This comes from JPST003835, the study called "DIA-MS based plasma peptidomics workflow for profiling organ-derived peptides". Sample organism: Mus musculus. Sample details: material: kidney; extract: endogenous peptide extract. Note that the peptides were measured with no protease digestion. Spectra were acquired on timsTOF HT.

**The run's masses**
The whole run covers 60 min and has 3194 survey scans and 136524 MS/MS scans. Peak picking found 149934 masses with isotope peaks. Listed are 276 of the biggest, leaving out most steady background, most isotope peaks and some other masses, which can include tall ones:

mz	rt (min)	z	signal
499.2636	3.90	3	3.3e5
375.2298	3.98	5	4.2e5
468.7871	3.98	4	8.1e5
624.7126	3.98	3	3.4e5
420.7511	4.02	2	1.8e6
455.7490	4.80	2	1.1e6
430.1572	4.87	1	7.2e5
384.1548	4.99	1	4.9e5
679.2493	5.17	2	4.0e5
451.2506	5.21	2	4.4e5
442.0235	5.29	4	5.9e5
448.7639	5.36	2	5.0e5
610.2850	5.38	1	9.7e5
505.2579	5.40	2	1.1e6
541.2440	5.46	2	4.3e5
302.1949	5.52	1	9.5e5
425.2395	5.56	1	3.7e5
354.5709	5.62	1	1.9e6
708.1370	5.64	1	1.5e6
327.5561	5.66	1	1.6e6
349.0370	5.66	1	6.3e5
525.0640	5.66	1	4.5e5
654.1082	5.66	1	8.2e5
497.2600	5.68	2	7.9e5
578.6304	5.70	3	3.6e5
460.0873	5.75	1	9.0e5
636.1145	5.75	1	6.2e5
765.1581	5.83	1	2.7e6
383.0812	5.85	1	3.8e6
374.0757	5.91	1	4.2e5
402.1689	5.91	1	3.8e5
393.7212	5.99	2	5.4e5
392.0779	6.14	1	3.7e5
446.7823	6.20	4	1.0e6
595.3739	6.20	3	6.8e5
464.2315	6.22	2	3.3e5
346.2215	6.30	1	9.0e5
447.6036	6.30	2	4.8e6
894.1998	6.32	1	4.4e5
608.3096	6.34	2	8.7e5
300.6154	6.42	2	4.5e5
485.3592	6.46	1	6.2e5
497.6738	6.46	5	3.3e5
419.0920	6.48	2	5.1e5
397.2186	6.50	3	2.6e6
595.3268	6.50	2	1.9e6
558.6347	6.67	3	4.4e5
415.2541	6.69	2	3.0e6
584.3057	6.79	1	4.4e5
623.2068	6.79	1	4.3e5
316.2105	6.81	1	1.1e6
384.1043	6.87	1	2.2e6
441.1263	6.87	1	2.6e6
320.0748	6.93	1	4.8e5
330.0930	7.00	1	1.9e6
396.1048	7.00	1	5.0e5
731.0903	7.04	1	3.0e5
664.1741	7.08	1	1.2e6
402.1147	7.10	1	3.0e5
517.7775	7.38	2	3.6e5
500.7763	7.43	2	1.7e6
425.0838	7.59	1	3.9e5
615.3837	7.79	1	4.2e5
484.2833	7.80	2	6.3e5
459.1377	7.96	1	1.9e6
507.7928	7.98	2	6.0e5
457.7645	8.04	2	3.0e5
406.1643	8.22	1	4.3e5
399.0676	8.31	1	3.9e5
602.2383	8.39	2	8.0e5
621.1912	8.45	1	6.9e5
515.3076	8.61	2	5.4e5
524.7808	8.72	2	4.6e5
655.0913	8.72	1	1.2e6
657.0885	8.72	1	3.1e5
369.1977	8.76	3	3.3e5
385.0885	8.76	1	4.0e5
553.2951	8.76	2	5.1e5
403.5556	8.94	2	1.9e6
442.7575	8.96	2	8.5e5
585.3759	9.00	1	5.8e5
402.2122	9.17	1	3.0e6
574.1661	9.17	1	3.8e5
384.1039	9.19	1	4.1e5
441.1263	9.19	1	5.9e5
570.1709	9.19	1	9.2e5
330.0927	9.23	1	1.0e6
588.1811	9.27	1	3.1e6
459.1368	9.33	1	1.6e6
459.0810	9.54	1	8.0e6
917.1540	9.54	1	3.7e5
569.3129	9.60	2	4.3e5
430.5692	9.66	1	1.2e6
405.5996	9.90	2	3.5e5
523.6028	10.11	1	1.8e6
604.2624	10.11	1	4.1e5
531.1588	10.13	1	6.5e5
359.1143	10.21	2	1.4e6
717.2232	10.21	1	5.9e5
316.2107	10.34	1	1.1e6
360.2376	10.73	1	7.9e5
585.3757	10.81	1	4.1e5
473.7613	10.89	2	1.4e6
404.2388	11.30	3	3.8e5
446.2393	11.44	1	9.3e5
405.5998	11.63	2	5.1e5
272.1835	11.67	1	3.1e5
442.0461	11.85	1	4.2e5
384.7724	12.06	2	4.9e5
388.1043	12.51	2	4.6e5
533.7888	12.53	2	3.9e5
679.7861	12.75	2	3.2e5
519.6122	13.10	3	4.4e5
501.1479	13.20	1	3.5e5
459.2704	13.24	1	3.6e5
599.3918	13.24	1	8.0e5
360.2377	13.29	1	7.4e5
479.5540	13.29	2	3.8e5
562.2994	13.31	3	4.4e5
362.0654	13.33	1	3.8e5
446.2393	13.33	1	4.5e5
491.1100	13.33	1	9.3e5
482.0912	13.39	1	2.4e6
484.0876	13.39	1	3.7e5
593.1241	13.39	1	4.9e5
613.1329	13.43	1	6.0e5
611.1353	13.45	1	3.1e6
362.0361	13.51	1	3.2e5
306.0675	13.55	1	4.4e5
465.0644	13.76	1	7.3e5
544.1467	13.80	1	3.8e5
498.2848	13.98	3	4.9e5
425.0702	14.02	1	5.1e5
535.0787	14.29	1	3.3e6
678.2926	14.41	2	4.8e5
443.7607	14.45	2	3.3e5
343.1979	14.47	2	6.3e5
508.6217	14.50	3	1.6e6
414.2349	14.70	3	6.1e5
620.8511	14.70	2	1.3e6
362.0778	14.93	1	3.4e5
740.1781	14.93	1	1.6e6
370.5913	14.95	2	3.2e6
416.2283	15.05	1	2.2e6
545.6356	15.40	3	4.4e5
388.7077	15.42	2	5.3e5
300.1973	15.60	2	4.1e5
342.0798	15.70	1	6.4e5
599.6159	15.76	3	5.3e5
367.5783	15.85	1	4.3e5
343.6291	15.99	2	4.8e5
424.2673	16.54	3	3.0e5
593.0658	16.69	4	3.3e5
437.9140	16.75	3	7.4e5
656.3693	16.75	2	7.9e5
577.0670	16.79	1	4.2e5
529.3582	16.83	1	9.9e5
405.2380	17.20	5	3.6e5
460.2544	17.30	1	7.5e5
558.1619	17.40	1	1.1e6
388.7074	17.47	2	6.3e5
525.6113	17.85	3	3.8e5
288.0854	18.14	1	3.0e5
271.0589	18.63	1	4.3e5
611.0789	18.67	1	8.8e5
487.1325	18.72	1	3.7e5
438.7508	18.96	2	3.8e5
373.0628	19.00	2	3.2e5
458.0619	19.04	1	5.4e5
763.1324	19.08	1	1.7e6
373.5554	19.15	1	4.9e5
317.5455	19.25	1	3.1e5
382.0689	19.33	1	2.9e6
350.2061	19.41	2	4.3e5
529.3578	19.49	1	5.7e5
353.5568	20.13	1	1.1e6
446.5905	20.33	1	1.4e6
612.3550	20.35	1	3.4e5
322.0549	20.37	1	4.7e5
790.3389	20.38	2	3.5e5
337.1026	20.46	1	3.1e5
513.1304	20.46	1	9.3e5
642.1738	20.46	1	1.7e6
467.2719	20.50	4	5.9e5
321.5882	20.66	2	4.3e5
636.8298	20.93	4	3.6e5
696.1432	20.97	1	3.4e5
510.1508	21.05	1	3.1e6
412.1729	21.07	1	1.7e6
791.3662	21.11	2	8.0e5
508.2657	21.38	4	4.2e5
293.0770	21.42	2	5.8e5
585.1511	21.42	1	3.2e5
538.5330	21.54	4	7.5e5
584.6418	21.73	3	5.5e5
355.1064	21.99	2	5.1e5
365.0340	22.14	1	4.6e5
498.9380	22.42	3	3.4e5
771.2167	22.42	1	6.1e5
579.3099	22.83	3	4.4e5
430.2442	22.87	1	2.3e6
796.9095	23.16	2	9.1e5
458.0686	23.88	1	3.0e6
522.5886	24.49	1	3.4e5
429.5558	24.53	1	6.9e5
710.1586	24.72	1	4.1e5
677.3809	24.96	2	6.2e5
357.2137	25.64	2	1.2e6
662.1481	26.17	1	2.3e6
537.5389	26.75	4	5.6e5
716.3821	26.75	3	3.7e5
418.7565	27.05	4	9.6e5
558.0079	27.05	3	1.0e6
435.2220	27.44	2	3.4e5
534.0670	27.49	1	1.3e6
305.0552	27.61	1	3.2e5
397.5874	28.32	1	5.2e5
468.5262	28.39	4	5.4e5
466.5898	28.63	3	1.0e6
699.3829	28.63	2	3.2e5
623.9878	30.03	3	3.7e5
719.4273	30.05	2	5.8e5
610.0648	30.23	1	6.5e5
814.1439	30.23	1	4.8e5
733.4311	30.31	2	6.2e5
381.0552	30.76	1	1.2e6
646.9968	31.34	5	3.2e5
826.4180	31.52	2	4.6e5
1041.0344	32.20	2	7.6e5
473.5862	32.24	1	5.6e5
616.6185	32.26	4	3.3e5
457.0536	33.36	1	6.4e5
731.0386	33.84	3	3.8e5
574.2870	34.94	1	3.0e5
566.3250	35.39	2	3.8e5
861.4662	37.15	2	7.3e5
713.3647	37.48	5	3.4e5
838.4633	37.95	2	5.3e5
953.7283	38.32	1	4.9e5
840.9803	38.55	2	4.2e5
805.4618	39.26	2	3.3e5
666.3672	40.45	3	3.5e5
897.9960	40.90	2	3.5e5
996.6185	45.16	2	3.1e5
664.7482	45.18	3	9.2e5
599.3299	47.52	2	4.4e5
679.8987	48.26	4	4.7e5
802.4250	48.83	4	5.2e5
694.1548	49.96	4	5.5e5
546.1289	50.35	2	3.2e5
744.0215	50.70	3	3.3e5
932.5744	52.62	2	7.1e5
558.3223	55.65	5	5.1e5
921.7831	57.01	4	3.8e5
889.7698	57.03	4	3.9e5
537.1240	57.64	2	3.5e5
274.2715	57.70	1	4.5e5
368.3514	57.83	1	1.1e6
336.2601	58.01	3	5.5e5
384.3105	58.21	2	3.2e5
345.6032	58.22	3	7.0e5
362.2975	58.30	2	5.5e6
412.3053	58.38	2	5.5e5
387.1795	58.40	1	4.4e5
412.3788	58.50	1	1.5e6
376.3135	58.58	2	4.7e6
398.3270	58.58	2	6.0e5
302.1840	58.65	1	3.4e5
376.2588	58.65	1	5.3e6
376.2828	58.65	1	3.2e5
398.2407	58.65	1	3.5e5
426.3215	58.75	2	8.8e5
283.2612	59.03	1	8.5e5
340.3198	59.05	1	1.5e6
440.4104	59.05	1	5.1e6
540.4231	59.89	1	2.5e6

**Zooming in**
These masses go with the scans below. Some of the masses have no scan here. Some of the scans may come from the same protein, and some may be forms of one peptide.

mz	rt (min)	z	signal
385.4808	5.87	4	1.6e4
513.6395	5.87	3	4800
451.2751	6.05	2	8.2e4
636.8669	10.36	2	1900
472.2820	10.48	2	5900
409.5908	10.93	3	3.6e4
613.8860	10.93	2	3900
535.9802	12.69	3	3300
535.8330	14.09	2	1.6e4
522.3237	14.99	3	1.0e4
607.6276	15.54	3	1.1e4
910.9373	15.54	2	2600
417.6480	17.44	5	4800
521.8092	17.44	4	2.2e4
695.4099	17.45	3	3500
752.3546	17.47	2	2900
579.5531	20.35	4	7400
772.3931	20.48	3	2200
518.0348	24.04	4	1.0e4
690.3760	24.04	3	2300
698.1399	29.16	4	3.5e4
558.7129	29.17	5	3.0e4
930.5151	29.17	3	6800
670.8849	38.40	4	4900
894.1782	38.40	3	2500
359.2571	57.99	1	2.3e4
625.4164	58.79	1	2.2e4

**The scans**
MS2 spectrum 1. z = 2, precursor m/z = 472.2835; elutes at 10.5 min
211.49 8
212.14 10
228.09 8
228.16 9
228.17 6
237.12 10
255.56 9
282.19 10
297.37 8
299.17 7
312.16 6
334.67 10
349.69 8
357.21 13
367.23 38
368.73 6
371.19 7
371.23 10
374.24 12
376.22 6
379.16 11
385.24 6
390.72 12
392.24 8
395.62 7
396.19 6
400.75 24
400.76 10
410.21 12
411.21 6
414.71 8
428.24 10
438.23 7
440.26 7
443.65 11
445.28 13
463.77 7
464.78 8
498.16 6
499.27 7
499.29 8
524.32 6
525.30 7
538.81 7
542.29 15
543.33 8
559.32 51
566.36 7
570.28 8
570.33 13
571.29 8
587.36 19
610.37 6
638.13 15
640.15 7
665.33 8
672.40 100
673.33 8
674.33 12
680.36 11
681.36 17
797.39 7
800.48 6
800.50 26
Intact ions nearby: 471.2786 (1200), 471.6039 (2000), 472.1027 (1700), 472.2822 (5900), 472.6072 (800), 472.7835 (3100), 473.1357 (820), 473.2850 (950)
Proposed sequence: (ac)-TKLNAQVK
How sure: very strong, 99%
Annotated peaks: y6 (672.40) | y5 (559.32) | b3-H2O (367.23) | y7 (800.50) | y7++ (400.75) | b6-NH3 (681.36) | y5-NH3 (542.29) | y4 (445.28) | y3-NH3 (357.21) | b5 (570.33) | y3 (374.24) | b7-NH3++ (390.72) | b6-H2O (680.36) | b6++ (349.69) | b4 (499.29) | y7-NH3++ (392.24) | prec-NH3++ (463.77) | b3 (385.24) | y2-H2O (228.17)

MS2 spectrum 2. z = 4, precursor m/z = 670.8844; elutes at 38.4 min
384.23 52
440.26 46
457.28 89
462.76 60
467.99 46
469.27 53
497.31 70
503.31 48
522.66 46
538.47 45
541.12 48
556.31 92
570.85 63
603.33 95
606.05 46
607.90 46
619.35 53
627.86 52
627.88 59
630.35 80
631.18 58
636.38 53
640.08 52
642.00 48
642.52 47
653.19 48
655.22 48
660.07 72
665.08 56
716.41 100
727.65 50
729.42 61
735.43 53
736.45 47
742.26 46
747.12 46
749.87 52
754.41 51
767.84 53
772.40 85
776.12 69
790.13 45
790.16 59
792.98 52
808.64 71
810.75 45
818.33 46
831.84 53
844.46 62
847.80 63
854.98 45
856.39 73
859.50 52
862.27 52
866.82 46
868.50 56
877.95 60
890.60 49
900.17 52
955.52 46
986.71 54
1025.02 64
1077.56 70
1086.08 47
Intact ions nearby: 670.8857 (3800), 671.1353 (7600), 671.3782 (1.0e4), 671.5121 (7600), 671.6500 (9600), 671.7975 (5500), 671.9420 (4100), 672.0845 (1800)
Proposed sequence: TKLNAQVKGSLNITTPGIQIWRIE
How sure: strong, 90%
Annotated peaks: y5 (716.41) | y4 (603.33) | y9++ (556.31) | b4 (457.28) | b11++ (570.85) | y6 (844.46) | b12-NH3++ (619.35) | b12++ (627.86)

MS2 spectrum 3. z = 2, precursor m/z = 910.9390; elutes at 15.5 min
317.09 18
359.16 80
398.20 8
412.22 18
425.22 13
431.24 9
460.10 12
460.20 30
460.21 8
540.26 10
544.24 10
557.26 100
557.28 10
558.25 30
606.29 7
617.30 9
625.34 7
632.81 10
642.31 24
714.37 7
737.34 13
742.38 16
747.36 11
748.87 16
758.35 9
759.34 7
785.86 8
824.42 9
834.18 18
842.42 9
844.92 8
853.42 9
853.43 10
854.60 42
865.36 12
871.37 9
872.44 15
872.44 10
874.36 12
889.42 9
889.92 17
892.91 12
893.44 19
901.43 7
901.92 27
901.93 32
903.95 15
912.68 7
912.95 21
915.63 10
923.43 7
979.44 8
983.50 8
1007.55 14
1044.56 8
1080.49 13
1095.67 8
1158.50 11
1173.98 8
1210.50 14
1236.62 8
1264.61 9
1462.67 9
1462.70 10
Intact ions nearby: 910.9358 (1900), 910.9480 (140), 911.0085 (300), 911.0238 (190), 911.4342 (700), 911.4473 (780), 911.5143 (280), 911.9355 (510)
Proposed sequence: APDKTEVTGDHIPTPQD
How sure: strong, 90%
Annotated peaks: y5 (557.26) | y3 (359.16) | prec-H2O++ (901.93) | b6 (642.31) | b4 (412.22) | y10 (1080.49) | b12++ (632.81) | b14 (1462.70) | b8 (842.42) | b8-H2O (824.42) | b12 (1264.61) | y4 (460.21) | y9 (979.44) | a12 (1236.62)

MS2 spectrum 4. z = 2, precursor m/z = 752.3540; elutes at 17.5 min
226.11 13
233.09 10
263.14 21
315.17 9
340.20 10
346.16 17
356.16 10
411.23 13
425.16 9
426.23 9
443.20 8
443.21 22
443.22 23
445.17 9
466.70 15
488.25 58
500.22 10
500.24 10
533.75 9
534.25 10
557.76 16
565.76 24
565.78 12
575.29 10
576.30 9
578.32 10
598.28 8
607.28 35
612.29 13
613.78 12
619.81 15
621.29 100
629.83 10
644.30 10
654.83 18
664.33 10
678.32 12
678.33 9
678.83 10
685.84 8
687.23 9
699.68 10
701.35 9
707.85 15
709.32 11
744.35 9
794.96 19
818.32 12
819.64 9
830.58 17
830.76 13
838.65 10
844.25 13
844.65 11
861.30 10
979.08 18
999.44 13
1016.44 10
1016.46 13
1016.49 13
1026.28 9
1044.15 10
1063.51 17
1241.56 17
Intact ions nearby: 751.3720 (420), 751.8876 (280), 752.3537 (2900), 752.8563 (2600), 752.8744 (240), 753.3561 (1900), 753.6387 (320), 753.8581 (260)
Proposed sequence: VVDGEKEGDSPQLM
How sure: strong, 90%
Annotated peaks: b12++ (621.29) | y4 (488.25) | y2 (263.14) | b12 (1241.56) | b10-NH3 (999.44) | b12-H2O++ (612.29) | b5 (500.24) | b10 (1016.44) | b10-NH3++ (500.22) | y5 (575.29) | internal-SPQL (426.23)

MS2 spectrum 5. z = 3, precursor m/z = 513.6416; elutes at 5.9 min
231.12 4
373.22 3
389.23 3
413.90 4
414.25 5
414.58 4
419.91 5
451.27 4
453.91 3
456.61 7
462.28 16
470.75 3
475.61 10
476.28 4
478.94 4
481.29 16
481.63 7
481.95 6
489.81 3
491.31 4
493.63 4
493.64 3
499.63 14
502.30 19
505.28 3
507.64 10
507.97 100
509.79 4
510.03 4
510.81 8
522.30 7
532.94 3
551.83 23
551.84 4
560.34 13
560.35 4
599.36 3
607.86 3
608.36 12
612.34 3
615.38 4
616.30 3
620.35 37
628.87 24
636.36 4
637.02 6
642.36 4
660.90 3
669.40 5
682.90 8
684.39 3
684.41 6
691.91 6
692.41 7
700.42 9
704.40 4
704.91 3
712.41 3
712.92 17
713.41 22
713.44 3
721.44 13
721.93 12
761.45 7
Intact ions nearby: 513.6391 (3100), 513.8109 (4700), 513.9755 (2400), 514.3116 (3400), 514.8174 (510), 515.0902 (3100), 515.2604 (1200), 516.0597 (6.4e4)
Proposed sequence: PGKHVSRVRALYR
How sure: very strong, 99%
Annotated peaks: prec-NH3+++ (507.97) | y10-NH3++ (620.35) | y10++ (628.87) | y9-NH3++ (551.83) | y8-NH3++ (502.30) | y12-NH3++ (712.92) | y12+++ (481.29) | y11+++ (462.28) | y12++ (721.44) | y9++ (560.34) | prec-H2O+++ (507.64) | y8++ (510.81) | b12++ (682.90) | y4 (522.30) | y11-NH3++ (684.41) | y3 (451.27) | y6++ (389.23) | y4-NH3 (505.28) | y12-H2O++ (712.41)

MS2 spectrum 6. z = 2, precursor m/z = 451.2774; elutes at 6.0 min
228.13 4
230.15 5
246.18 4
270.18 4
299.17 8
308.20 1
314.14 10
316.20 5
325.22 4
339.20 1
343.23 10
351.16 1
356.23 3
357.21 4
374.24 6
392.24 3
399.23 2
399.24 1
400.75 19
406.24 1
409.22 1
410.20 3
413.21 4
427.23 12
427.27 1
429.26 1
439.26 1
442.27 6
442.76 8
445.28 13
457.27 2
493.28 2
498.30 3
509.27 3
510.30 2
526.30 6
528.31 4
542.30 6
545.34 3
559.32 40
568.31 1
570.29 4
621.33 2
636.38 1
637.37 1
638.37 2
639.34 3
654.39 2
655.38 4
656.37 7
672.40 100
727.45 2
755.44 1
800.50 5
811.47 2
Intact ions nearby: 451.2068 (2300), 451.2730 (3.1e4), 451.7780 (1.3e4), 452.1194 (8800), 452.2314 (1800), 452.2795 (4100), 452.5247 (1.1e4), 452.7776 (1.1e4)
Against scan 1, the neutral mass is about 42.01 Da lighter. The peaks in common include scan 1's y3, y4, y5, y6, y7 and y7++. Shifted by that mass: that scan's b3 to 343.23, b4 to 457.27, b5 to 528.31.
Proposed sequence: TKLNAQVK
How sure: very strong, 99%
Annotated peaks: y6 (672.40) | y5 (559.32) | y7++ (400.75) | y4 (445.28) | internal-LNAQ (427.23) | b3 (343.23) | internal-NAQ (314.14) | internal-LNA (299.17) | prec-NH3++ (442.76) | b6 (656.37) | y3 (374.24) | y5-NH3 (542.30) | prec-H2O++ (442.27) | b2 (230.15) | y7 (800.50) | b5 (528.31) | b3-H2O (325.22) | y3-NH3 (357.21) | internal-NAQV (413.21) | y2 (246.18) | y6-NH3 (655.38) | y7-NH3++ (392.24) | b6-NH3 (639.34) | y3-H2O (356.23) | a7 (727.45) | b6-H2O (638.37) | b5-H2O (510.30) | b4 (457.27) | b7 (755.44) | b4-H2O (439.26) | y4-H2O (427.27)

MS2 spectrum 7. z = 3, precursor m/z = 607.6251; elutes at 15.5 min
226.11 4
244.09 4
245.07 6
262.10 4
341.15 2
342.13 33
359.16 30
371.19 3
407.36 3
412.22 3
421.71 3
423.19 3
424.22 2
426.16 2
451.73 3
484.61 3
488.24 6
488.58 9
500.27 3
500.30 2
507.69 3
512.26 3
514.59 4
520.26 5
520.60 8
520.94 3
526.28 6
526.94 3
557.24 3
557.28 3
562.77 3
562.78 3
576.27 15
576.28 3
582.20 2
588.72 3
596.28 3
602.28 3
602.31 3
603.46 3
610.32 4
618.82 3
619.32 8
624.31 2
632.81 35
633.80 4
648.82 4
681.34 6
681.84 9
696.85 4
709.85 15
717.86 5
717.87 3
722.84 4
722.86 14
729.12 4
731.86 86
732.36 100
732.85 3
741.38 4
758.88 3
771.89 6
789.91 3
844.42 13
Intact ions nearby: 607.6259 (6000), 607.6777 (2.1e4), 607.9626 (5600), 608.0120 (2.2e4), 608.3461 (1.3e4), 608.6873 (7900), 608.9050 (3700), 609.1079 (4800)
Same neutral mass as scan 3, at another charge and at about the same time. Shared peaks include that scan's b4, b12++ and y3.
Proposed sequence: APDKTEVTGDHIPTPQD
How sure: very strong, 99%
Annotated peaks: b14++ isotope (732.36) | b14++ (731.86) | b12++ (632.81) | y3-NH3 (342.13) | y3 (359.16) | b11++ (576.27) | b14-H2O++ (722.86) | b16++ (844.42) | b13++ isotope (681.84) | y2-NH3 (245.07) | b13++ (681.34) | b7 (741.38) | y2-H2O (244.09) | y2 (262.10) | b7++ (371.19) | b4 (412.22) | y3-H2O (341.15) | internal-PTPQ (424.22)

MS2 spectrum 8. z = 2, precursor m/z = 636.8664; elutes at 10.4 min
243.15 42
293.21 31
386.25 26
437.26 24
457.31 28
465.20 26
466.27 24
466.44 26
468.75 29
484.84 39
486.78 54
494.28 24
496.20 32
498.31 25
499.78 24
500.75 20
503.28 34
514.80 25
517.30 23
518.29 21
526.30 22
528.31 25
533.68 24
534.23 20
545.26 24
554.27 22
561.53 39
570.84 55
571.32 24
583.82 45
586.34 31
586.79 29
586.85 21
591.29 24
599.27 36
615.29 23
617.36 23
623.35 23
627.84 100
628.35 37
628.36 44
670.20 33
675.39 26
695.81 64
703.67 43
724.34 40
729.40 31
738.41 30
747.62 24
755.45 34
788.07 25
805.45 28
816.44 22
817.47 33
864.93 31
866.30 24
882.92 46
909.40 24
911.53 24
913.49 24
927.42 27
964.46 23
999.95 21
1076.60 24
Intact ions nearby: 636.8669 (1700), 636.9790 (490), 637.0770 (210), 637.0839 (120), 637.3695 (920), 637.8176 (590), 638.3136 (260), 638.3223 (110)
Against scan 6, the neutral mass is about 371.18 Da heavier. Shared peaks include scan 6's b5 and b7. Shifted by that mass, divided by the ion's charge: scan 6's y2 to 617.36 (y6 here), y4 to 816.44 (y8 here), y7++ to 586.34 (y11++ here).
Proposed sequence: TKLNAQVKGSLN
How sure: strong, 90%
Annotated peaks: b11++ (570.84) | prec-NH3++ (628.36) | b7 (755.45) | y11++ (586.34) | b7-NH3 (738.41) | b5 (528.31) | y6 (617.36) | y8 (816.44) | y5 (518.29)

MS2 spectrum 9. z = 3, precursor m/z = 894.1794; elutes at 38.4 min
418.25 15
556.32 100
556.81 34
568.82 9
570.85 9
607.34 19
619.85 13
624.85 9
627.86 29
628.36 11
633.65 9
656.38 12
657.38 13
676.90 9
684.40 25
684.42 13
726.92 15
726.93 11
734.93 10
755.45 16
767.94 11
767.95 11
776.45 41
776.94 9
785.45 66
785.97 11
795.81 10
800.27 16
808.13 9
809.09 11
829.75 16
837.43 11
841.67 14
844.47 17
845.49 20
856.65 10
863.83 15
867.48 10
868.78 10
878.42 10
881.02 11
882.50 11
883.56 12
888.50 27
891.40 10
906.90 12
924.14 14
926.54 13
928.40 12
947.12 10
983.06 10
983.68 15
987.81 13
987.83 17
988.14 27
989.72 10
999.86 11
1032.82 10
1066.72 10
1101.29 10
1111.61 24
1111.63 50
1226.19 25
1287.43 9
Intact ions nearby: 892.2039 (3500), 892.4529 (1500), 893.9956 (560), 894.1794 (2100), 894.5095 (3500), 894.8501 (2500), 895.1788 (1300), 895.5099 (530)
The same neutral mass as scan 2, in a different charge state and at about the same time. Shared peaks include scan 2's b11++, b12++, y6 and y9++.
Proposed sequence: TKLNAQVKGSLNITTPGIQIWRIE
How sure: strong, 90%
Annotated peaks: y9++ (556.32) | b15++ (785.45) | y9 (1111.63) | b15-H2O++ (776.45) | b12++ (627.86) | prec-NH3+++ (888.50) | b13++ (684.40) | y22++ (1226.19) | y6 (844.47) | b7 (755.45) | b6 (656.38) | b14++ (734.93) | b19++ (983.06) | b11++ (570.85) | b15-NH3++ (776.94)

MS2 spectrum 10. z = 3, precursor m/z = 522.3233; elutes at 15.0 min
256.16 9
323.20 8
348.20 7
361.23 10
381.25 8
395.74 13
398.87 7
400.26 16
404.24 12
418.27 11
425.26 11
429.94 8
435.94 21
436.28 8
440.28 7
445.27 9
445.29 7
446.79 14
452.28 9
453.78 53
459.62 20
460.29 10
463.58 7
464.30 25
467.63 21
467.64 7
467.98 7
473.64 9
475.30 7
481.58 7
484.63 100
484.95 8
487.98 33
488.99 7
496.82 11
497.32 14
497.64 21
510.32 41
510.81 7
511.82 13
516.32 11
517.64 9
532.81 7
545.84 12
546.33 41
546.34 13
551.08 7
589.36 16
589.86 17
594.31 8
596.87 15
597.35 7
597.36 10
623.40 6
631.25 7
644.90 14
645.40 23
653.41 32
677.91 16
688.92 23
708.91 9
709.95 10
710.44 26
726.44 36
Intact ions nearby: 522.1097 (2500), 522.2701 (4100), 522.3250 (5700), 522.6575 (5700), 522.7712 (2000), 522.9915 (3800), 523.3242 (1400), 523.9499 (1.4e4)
Proposed sequence: LPQRKPSLVASKLAG
How sure: very strong, 99%
Annotated peaks: y14+++ (484.63) | b9++ (510.32) | y6 (546.33) | y14++ (726.44) | b12++ (653.41) | y7 (645.40) | b11++ isotope (589.86) | internal-ASKL (400.26) | b11++ (589.36) | y13++ (677.91) | b12-NH3++ (644.90) | b10++ isotope (546.34) | b10++ (545.84) | b7++ (404.24) | prec-H2O+++ (516.32) | b13++ (709.95) | b8-NH3++ (452.28) | y7++ (323.20) | b5 (623.40)

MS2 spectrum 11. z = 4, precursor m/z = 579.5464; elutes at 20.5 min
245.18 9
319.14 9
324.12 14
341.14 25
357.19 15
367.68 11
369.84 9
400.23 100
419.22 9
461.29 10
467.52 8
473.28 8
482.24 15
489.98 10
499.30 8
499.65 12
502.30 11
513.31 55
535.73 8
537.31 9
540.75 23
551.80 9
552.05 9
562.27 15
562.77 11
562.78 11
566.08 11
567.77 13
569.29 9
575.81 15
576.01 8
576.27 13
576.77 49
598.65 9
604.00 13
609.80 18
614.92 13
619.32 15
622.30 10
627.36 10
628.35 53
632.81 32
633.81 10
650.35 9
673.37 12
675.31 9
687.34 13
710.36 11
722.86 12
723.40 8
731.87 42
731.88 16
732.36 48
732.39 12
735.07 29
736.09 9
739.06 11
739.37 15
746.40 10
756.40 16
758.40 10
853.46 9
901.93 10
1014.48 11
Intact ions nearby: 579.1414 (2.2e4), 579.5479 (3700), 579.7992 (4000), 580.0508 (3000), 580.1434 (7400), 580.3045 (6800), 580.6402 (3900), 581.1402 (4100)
Relative to scan 7, this peptide measures about 494.30 Da heavier. Recurring here: scan 7's b11++, b12++ and b14++. Shifted by that mass: that scan's y2 to 756.40 (y6 here), y3 to 853.46 (y7 here).
Proposed sequence: APDKTEVTGDHIPTPQDLPQR
How sure: strong, 90%
Annotated peaks: y3 (400.23) | y4 (513.31) | y5 (628.35) | b14++ isotope (732.36) | b14++ (731.87) | b12++ (632.81) | internal-PQD (341.14) | y6 (756.40) | y6-NH3 (739.37) | b11++ (576.27) | b11-NH3++ (567.77) | b14-H2O++ (722.86) | b10 (1014.48) | b17++ (901.93) | y7 (853.46)

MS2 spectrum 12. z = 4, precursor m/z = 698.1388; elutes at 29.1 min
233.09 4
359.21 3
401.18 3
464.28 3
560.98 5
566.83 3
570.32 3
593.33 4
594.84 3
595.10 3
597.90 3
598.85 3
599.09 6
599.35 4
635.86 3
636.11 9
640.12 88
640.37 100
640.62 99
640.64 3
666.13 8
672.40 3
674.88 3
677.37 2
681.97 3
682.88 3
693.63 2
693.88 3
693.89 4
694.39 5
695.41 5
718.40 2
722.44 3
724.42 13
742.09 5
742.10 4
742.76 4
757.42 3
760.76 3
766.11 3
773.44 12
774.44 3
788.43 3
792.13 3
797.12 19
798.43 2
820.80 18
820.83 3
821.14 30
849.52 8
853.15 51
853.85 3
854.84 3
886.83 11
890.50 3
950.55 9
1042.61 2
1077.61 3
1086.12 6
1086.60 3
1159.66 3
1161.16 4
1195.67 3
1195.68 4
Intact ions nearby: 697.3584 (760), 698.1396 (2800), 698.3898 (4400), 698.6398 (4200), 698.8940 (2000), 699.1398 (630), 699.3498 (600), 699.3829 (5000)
Proposed sequence: MTPAAFSALPRWKQQNIKKEKGLF
How sure: strong, 90%
Annotated peaks: y22++++ isotope (640.37) | y22++++ 2nd isotope (640.62) | y22++++ (640.12) | y22+++ (853.15) | y21+++ isotope (821.14) | y20+++ (797.12) | y21+++ (820.80) | y18+++ (724.42) | y19+++ (773.44) | y23+++ (886.83) | y15++ (950.55) | y7 (849.52) | y18++ (1086.12) | y17+++ (695.41) | b2 (233.09) | y5 (593.33) | y19++ (1159.66) | b4 (401.18) | prec-NH3++++ (693.88) | y4 (464.28) | y18-NH3++ (1077.61) | y17++ (1042.61) | prec-H2O++++ (693.63)

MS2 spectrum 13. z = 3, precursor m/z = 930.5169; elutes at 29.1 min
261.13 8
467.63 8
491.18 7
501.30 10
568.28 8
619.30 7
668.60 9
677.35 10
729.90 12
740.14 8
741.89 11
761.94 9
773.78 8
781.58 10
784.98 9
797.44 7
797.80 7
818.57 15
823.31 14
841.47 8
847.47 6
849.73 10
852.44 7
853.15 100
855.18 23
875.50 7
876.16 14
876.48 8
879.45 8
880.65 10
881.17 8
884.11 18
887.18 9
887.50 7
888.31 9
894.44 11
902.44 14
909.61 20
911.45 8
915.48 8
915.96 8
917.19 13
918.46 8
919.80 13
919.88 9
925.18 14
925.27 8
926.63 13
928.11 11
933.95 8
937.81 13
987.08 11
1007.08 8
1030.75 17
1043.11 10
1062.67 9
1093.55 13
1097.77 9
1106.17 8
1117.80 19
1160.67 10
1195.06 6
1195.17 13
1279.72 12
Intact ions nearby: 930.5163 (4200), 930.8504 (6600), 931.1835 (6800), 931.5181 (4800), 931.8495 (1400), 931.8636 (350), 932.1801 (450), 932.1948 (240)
Proposed sequence: MTPAAFSALPRWKQQNIKKEKGLF
How sure: weak, 60%
Annotated peaks: y22+++ (853.15) | y20++ (1195.17) | y16++ (1007.08) | b6 (619.30)

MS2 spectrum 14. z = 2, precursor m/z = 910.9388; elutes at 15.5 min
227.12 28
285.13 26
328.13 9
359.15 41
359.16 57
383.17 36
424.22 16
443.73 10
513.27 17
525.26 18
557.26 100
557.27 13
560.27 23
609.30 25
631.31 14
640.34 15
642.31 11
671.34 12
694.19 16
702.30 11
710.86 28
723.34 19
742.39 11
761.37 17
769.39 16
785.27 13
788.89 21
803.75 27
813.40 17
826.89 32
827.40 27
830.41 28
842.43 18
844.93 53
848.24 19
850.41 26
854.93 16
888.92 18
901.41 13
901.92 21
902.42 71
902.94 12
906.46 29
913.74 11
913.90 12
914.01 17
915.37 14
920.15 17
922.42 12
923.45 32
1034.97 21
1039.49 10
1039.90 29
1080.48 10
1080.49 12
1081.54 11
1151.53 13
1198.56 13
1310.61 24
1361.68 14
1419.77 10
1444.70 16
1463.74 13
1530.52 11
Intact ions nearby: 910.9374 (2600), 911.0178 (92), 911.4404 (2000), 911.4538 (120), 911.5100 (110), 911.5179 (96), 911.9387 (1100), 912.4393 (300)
The same precursor as scan 3 and at about the same time. Shared peaks include that scan's b6, b8, y3, y5 and y10.
Proposed sequence: APDKTEVTGDHIPTPQD
How sure: very strong, 99%
Annotated peaks: y5 (557.26) | prec-NH3++ (902.42) | y3 (359.16) | y15++ (826.89) | prec-H2O++ (901.92) | b14-NH3++ (723.34) | b8 (842.43) | b5 (513.27) | y14++ (769.39) | b14-H2O (1444.70) | internal-PTPQ (424.22) | b13 (1361.68) | b11 (1151.53) | y8 (922.42) | y10 (1080.49) | b6 (642.31)

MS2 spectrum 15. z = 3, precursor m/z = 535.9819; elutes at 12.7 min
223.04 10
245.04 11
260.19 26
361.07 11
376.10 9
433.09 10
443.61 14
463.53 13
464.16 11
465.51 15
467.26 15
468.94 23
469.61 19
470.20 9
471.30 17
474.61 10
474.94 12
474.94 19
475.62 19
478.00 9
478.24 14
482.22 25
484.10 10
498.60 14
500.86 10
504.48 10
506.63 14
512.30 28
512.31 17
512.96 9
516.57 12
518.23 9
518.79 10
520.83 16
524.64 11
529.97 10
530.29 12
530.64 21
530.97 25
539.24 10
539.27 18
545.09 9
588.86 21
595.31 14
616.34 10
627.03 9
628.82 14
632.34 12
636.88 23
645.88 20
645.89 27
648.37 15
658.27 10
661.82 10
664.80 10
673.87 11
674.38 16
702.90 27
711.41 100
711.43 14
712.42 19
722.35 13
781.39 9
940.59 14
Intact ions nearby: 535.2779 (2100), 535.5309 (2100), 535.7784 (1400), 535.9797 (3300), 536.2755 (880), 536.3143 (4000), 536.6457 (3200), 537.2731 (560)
Proposed sequence: AIMNHVLGPRKELK
How sure: strong, 90%
Annotated peaks: y12++ (711.41) | y13+++ (512.30) | y12-NH3++ (702.90) | y2 (260.19) | internal-MNHV (482.22) | y11-H2O++ (636.88) | y10++ (588.86) | y11++ (645.88) | b9++ (467.26) | y8 (940.59) | prec-NH3+++ (530.29) | b12++ (673.87) | y12+++ (474.61) | prec-H2O+++ (529.97)

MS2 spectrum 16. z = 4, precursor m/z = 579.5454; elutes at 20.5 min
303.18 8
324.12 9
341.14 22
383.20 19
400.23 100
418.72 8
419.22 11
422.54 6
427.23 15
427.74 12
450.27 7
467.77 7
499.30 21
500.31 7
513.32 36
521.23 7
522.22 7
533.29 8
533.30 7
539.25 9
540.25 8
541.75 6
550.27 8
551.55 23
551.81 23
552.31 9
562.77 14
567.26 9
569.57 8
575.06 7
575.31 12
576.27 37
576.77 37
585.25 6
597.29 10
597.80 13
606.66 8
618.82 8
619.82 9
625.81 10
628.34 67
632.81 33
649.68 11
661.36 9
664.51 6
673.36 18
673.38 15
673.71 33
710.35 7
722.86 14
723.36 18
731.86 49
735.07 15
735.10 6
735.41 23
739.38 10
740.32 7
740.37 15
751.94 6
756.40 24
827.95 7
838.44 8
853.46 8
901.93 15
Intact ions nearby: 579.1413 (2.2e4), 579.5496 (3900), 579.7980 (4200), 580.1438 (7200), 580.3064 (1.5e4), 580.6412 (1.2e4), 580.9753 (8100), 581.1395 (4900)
Same precursor as scan 11 and at about the same time. The peaks in common include scan 11's b12++, b14++, b17++, y3, y4, y5, y6 and y7.
Proposed sequence: APDKTEVTGDHIPTPQDLPQR
How sure: strong, 90%
Annotated peaks: y3 (400.23) | y5 (628.34) | b14++ (731.86) | b11++ isotope (576.77) | b11++ (576.27) | y4 (513.32) | b12++ (632.81) | y6 (756.40) | internal-PQD (341.14) | y3-NH3 (383.20) | b7-H2O (723.36) | b17++ (901.93) | y7++ (427.23) | b14-H2O++ (722.86) | y6-NH3 (739.38) | b11-H2O++ (567.26) | y2 (303.18) | y7 (853.46) | y7-NH3++ (418.72)

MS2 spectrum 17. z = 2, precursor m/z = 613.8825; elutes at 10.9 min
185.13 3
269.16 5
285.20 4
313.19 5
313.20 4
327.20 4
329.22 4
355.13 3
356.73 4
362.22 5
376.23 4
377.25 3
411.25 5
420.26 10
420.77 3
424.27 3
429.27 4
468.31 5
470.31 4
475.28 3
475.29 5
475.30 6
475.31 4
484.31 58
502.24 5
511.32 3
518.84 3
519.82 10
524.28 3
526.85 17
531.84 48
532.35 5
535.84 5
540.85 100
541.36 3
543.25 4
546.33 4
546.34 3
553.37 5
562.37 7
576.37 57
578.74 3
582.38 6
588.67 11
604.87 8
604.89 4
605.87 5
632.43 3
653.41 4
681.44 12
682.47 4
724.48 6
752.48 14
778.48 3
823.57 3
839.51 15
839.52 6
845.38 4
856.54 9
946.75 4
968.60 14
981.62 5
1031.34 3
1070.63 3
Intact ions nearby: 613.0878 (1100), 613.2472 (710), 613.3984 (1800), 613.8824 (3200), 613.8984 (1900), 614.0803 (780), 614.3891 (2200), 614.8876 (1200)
Against scan 10, the neutral mass is about 338.20 Da lighter. Recurring here: scan 10's y6. Moved by the same mass, divided by the ion's charge: scan 10's b5 to 285.20 (b2 here), b11++ to 420.26 (b8++ here), b12++ to 484.31 (b9++ here), b13++ to 540.85 (b10++ here).
Proposed sequence: RKPSLVASKLAG
How sure: very strong, 99%
Annotated peaks: b10++ (540.85) | b9++ (484.31) | b11++ (576.37) | b10-H2O++ (531.84) | b8 (839.51) | b7 (752.48) | b6 (681.44) | b8++ (420.26) | prec-H2O++ (604.87) | b5 (582.38) | b9-H2O++ (475.30) | internal-KPS (313.19) | b8-H2O++ (411.25) | y11++ (535.84) | y5 (475.29) | internal-SKL (329.22) | b2 (285.20) | y6 (546.33)

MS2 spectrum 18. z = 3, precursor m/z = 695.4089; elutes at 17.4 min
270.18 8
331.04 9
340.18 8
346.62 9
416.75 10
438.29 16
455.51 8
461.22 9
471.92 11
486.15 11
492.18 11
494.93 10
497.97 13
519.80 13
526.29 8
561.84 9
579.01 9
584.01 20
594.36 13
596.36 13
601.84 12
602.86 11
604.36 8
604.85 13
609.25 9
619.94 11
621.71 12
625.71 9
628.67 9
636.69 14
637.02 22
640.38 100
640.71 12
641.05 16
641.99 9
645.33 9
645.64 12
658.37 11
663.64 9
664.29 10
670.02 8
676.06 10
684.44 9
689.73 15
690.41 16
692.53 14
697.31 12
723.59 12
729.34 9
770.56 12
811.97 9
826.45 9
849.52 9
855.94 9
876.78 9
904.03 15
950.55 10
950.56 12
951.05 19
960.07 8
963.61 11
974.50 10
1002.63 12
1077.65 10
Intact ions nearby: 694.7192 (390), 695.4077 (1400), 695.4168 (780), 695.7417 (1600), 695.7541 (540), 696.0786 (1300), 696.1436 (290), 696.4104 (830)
Proposed sequence: ALPRWKQQNIKKEKGLF
How sure: strong, 90%
Annotated peaks: y15++ isotope (951.05) | b4 (438.29) | prec-NH3+++ (689.73) | y10++ (602.86) | y11-NH3++ (658.37) | y15++ (950.55) | y7-NH3++ (416.75) | y7 (849.52) | b16++ (960.07)

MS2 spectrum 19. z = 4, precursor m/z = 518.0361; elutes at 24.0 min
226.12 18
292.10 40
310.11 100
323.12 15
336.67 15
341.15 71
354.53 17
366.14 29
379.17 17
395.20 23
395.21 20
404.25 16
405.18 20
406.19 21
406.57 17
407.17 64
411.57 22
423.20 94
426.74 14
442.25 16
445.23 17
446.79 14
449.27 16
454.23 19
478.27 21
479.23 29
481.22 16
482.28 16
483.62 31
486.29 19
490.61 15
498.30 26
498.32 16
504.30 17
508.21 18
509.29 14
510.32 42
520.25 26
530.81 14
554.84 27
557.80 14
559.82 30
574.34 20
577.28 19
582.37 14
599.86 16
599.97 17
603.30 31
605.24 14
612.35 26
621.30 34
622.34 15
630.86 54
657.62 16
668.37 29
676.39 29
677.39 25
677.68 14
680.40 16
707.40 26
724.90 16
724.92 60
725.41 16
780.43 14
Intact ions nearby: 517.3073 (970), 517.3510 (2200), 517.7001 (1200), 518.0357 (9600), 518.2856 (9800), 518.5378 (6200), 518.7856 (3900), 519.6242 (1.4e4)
Proposed sequence: GDHIPTPQDLPQRKPSLVA
How sure: very strong, 99%
Annotated peaks: b3 (310.11) | b4 (423.20) | internal-PQD (341.15) | y13++ (724.92) | b3-H2O (292.10) | b6 (621.30) | y13+++ (483.62) | b6-H2O (603.30) | y12++ (676.39) | y10++ (554.84) | y9++ (498.30) | y11++ (612.35) | b5 (520.25) | a4 (395.20) | b4-H2O (405.18) | internal-PQDL (454.23) | y5 (486.29) | b11-H2O++ (577.28) | b9++ (481.22)

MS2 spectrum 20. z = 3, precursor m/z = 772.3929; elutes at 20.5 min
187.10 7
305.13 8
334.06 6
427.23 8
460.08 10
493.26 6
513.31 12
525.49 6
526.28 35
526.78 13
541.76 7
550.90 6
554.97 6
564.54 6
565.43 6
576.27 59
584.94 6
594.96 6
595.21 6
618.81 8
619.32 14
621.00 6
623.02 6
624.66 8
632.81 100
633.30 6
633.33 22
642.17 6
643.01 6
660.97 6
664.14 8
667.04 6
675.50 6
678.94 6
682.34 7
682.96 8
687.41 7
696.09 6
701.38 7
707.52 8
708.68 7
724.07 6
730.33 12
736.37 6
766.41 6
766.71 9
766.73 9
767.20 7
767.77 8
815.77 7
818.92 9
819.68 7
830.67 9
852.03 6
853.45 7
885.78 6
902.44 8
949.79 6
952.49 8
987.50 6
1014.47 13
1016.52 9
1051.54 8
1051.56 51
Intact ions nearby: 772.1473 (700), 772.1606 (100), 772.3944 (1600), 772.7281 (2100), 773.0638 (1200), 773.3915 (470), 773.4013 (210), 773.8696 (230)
Same neutral mass as scan 11, at another charge and at about the same time. Shared peaks include that scan's b10, b11++, b12++, y4 and y7.
Proposed sequence: APDKTEVTGDHIPTPQDLPQR
How sure: strong, 90%
Annotated peaks: b12++ (632.81) | b11++ (576.27) | y9 (1051.56) | y9++ (526.28) | b10 (1014.47) | y4 (513.31) | y18++ (1016.52) | prec-NH3+++ (766.71) | y7++ (427.23) | y17++ (952.49) | y7 (853.45)

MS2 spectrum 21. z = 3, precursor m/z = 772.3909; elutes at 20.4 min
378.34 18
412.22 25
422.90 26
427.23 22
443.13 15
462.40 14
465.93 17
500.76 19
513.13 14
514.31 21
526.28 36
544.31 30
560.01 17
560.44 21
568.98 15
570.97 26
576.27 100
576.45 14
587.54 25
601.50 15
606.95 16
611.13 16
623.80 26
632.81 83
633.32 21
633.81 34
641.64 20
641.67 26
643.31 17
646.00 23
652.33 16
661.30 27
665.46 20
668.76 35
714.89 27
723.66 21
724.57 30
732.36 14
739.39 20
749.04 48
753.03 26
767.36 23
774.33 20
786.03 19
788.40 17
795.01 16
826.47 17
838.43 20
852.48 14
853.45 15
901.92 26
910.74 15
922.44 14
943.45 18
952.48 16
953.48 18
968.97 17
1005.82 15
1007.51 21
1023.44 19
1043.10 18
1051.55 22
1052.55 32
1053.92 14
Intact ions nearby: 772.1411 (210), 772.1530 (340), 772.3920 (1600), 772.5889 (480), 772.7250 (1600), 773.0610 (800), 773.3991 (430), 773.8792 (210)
The same neutral mass as scan 16, in a different charge state and at about the same time. Shared peaks include that scan's b11++, b12++, b17++, y7 and y7++.
Proposed sequence: APDKTEVTGDHIPTPQDLPQR
How sure: strong, 90%
Annotated peaks: b11++ (576.27) | b12++ (632.81) | y9++ (526.28) | b17++ (901.92) | b12-H2O++ (623.80) | b4 (412.22) | y7++ (427.23) | y9 (1051.55) | y18-H2O++ (1007.51) | y6-NH3 (739.39) | internal-PTPQDL (652.33) | y17++ (952.48) | y7 (853.45)

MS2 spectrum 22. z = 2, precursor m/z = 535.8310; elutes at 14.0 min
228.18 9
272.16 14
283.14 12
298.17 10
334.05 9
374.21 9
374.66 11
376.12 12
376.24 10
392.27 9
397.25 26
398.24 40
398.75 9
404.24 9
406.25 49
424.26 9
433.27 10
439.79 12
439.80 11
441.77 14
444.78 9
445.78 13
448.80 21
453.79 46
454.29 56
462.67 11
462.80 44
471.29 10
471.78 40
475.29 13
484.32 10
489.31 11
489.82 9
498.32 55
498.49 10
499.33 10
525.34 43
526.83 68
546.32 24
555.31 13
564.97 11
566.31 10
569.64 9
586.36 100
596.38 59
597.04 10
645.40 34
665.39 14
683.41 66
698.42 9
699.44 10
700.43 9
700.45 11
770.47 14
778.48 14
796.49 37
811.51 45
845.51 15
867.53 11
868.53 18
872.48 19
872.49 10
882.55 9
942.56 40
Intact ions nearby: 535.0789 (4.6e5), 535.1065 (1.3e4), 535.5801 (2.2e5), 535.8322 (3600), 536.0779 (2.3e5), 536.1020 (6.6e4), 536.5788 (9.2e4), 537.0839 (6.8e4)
Compared with scan 17, the neutral mass is about 156.10 Da lighter. Recurring here: that scan's y5 and y6. Shifted by that mass, divided by the ion's charge: that scan's b6 to 525.34 (b5 here), b7 to 596.38 (b6 here), b8 to 683.41 (b7 here), b9++ to 406.25 (b8++ here), b10++ to 462.80 (b9++ here).
Proposed sequence: KPSLVASKLAG
How sure: very strong, 99%
Annotated peaks: prec-H2O++ (526.83) | b7 (683.41) | b6 (596.38) | b9-NH3++ (454.29) | b10++ (498.32) | b8++ (406.25) | b9-H2O++ (453.79) | b8 (811.51) | b9++ (462.80) | b5 (525.34) | y10++ (471.78) | y10 (942.56) | y7 (645.40) | b8-H2O++ (397.25) | y6 (546.32) | y9 (845.51) | b7-H2O (665.39) | internal-PSLVAS (555.31) | y5 (475.29) | b10-H2O++ (489.31)

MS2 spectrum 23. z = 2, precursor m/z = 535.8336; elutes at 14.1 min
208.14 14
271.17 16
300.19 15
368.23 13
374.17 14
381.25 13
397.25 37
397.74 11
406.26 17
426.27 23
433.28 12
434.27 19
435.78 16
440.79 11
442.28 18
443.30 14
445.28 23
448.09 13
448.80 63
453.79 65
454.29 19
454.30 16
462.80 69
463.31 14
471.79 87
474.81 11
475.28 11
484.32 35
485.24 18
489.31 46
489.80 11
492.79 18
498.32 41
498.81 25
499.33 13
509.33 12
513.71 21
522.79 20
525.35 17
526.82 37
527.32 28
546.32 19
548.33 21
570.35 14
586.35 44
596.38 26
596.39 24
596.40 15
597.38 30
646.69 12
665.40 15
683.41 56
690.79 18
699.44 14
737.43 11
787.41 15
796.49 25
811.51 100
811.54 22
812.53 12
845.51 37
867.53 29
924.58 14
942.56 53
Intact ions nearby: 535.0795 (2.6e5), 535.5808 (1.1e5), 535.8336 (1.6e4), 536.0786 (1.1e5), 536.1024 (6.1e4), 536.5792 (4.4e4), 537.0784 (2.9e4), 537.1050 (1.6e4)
The same precursor as scan 22 and at about the same time. Shared peaks include scan 22's b8++, b9++, b10++, y5, y6, y9, y10 and y10++.
Proposed sequence: KPSLVASKLAG
How sure: very strong, 99%
Annotated peaks: b8 (811.51) | y10++ (471.79) | b9++ (462.80) | b9-H2O++ (453.79) | b7 (683.41) | y10 (942.56) | b10-H2O++ (489.31) | b10++ (498.32) | y9 (845.51) | prec-H2O++ (526.82) | b8-H2O++ (397.25) | prec-NH3++ (527.32) | b6 (596.38) | b4 (426.27) | b9-NH3++ (454.29) | y6 (546.32) | b8++ (406.26) | b5 (525.35) | b7-H2O (665.40) | b2-H2O (208.14) | b9 (924.58) | b10-NH3++ (489.80) | b8-NH3++ (397.74) | y5 (475.28)

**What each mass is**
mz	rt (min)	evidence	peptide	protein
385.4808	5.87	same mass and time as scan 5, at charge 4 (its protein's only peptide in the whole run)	PGKHVSRVRALYR	Sdhaf3 (rests on one peptide)
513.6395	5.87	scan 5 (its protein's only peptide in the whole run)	PGKHVSRVRALYR	Sdhaf3 (rests on one peptide)
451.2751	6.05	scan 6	TKLNAQVK	Vil1
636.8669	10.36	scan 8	TKLNAQVKGSLN	Vil1
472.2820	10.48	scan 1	(ac)-TKLNAQVK	Vil1
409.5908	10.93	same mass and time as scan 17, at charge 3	RKPSLVASKLAG	Arpp19
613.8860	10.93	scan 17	RKPSLVASKLAG	Arpp19
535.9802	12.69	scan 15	AIMNHVLGPRKELK	Vil1
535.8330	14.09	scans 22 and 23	KPSLVASKLAG	Arpp19
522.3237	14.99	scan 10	LPQRKPSLVASKLAG	Arpp19
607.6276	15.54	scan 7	APDKTEVTGDHIPTPQD	Arpp19
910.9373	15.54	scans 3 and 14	APDKTEVTGDHIPTPQD	Arpp19
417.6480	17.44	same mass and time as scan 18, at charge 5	ALPRWKQQNIKKEKGLF	Vil1
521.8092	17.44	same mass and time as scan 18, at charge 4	ALPRWKQQNIKKEKGLF	Vil1
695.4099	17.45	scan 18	ALPRWKQQNIKKEKGLF	Vil1
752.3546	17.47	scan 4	VVDGEKEGDSPQLM	Vil1
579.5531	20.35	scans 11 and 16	APDKTEVTGDHIPTPQDLPQR	Arpp19
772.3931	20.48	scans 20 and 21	APDKTEVTGDHIPTPQDLPQR	Arpp19
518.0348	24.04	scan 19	GDHIPTPQDLPQRKPSLVA	Arpp19
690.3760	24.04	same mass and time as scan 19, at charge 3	GDHIPTPQDLPQRKPSLVA	Arpp19
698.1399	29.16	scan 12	MTPAAFSALPRWKQQNIKKEKGLF	Vil1
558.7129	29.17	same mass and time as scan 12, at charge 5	MTPAAFSALPRWKQQNIKKEKGLF	Vil1
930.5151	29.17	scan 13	MTPAAFSALPRWKQQNIKKEKGLF (uncertain)	Vil1, if the peptide is right
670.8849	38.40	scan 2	TKLNAQVKGSLNITTPGIQIWRIE	Vil1
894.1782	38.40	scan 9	TKLNAQVKGSLNITTPGIQIWRIE	Vil1
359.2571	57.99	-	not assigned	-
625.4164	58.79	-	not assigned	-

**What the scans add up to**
- Scans 1, 2, 4, 6, 8, 9, 12, 15 and 18: 7 peptides of Villin-1 (Vil1, Q62468). These scans cover residues 2-25, 210-237 and 804-827 of its 827 residues. Scan 13 may belong here too.
- Scans 3, 7, 10, 11, 14, 16, 17, 19, 20, 21, 22 and 23: 6 peptides of cAMP-regulated phosphoprotein 19 (Arpp19, P56212). These scans cover residues 81-112 of its 112 residues.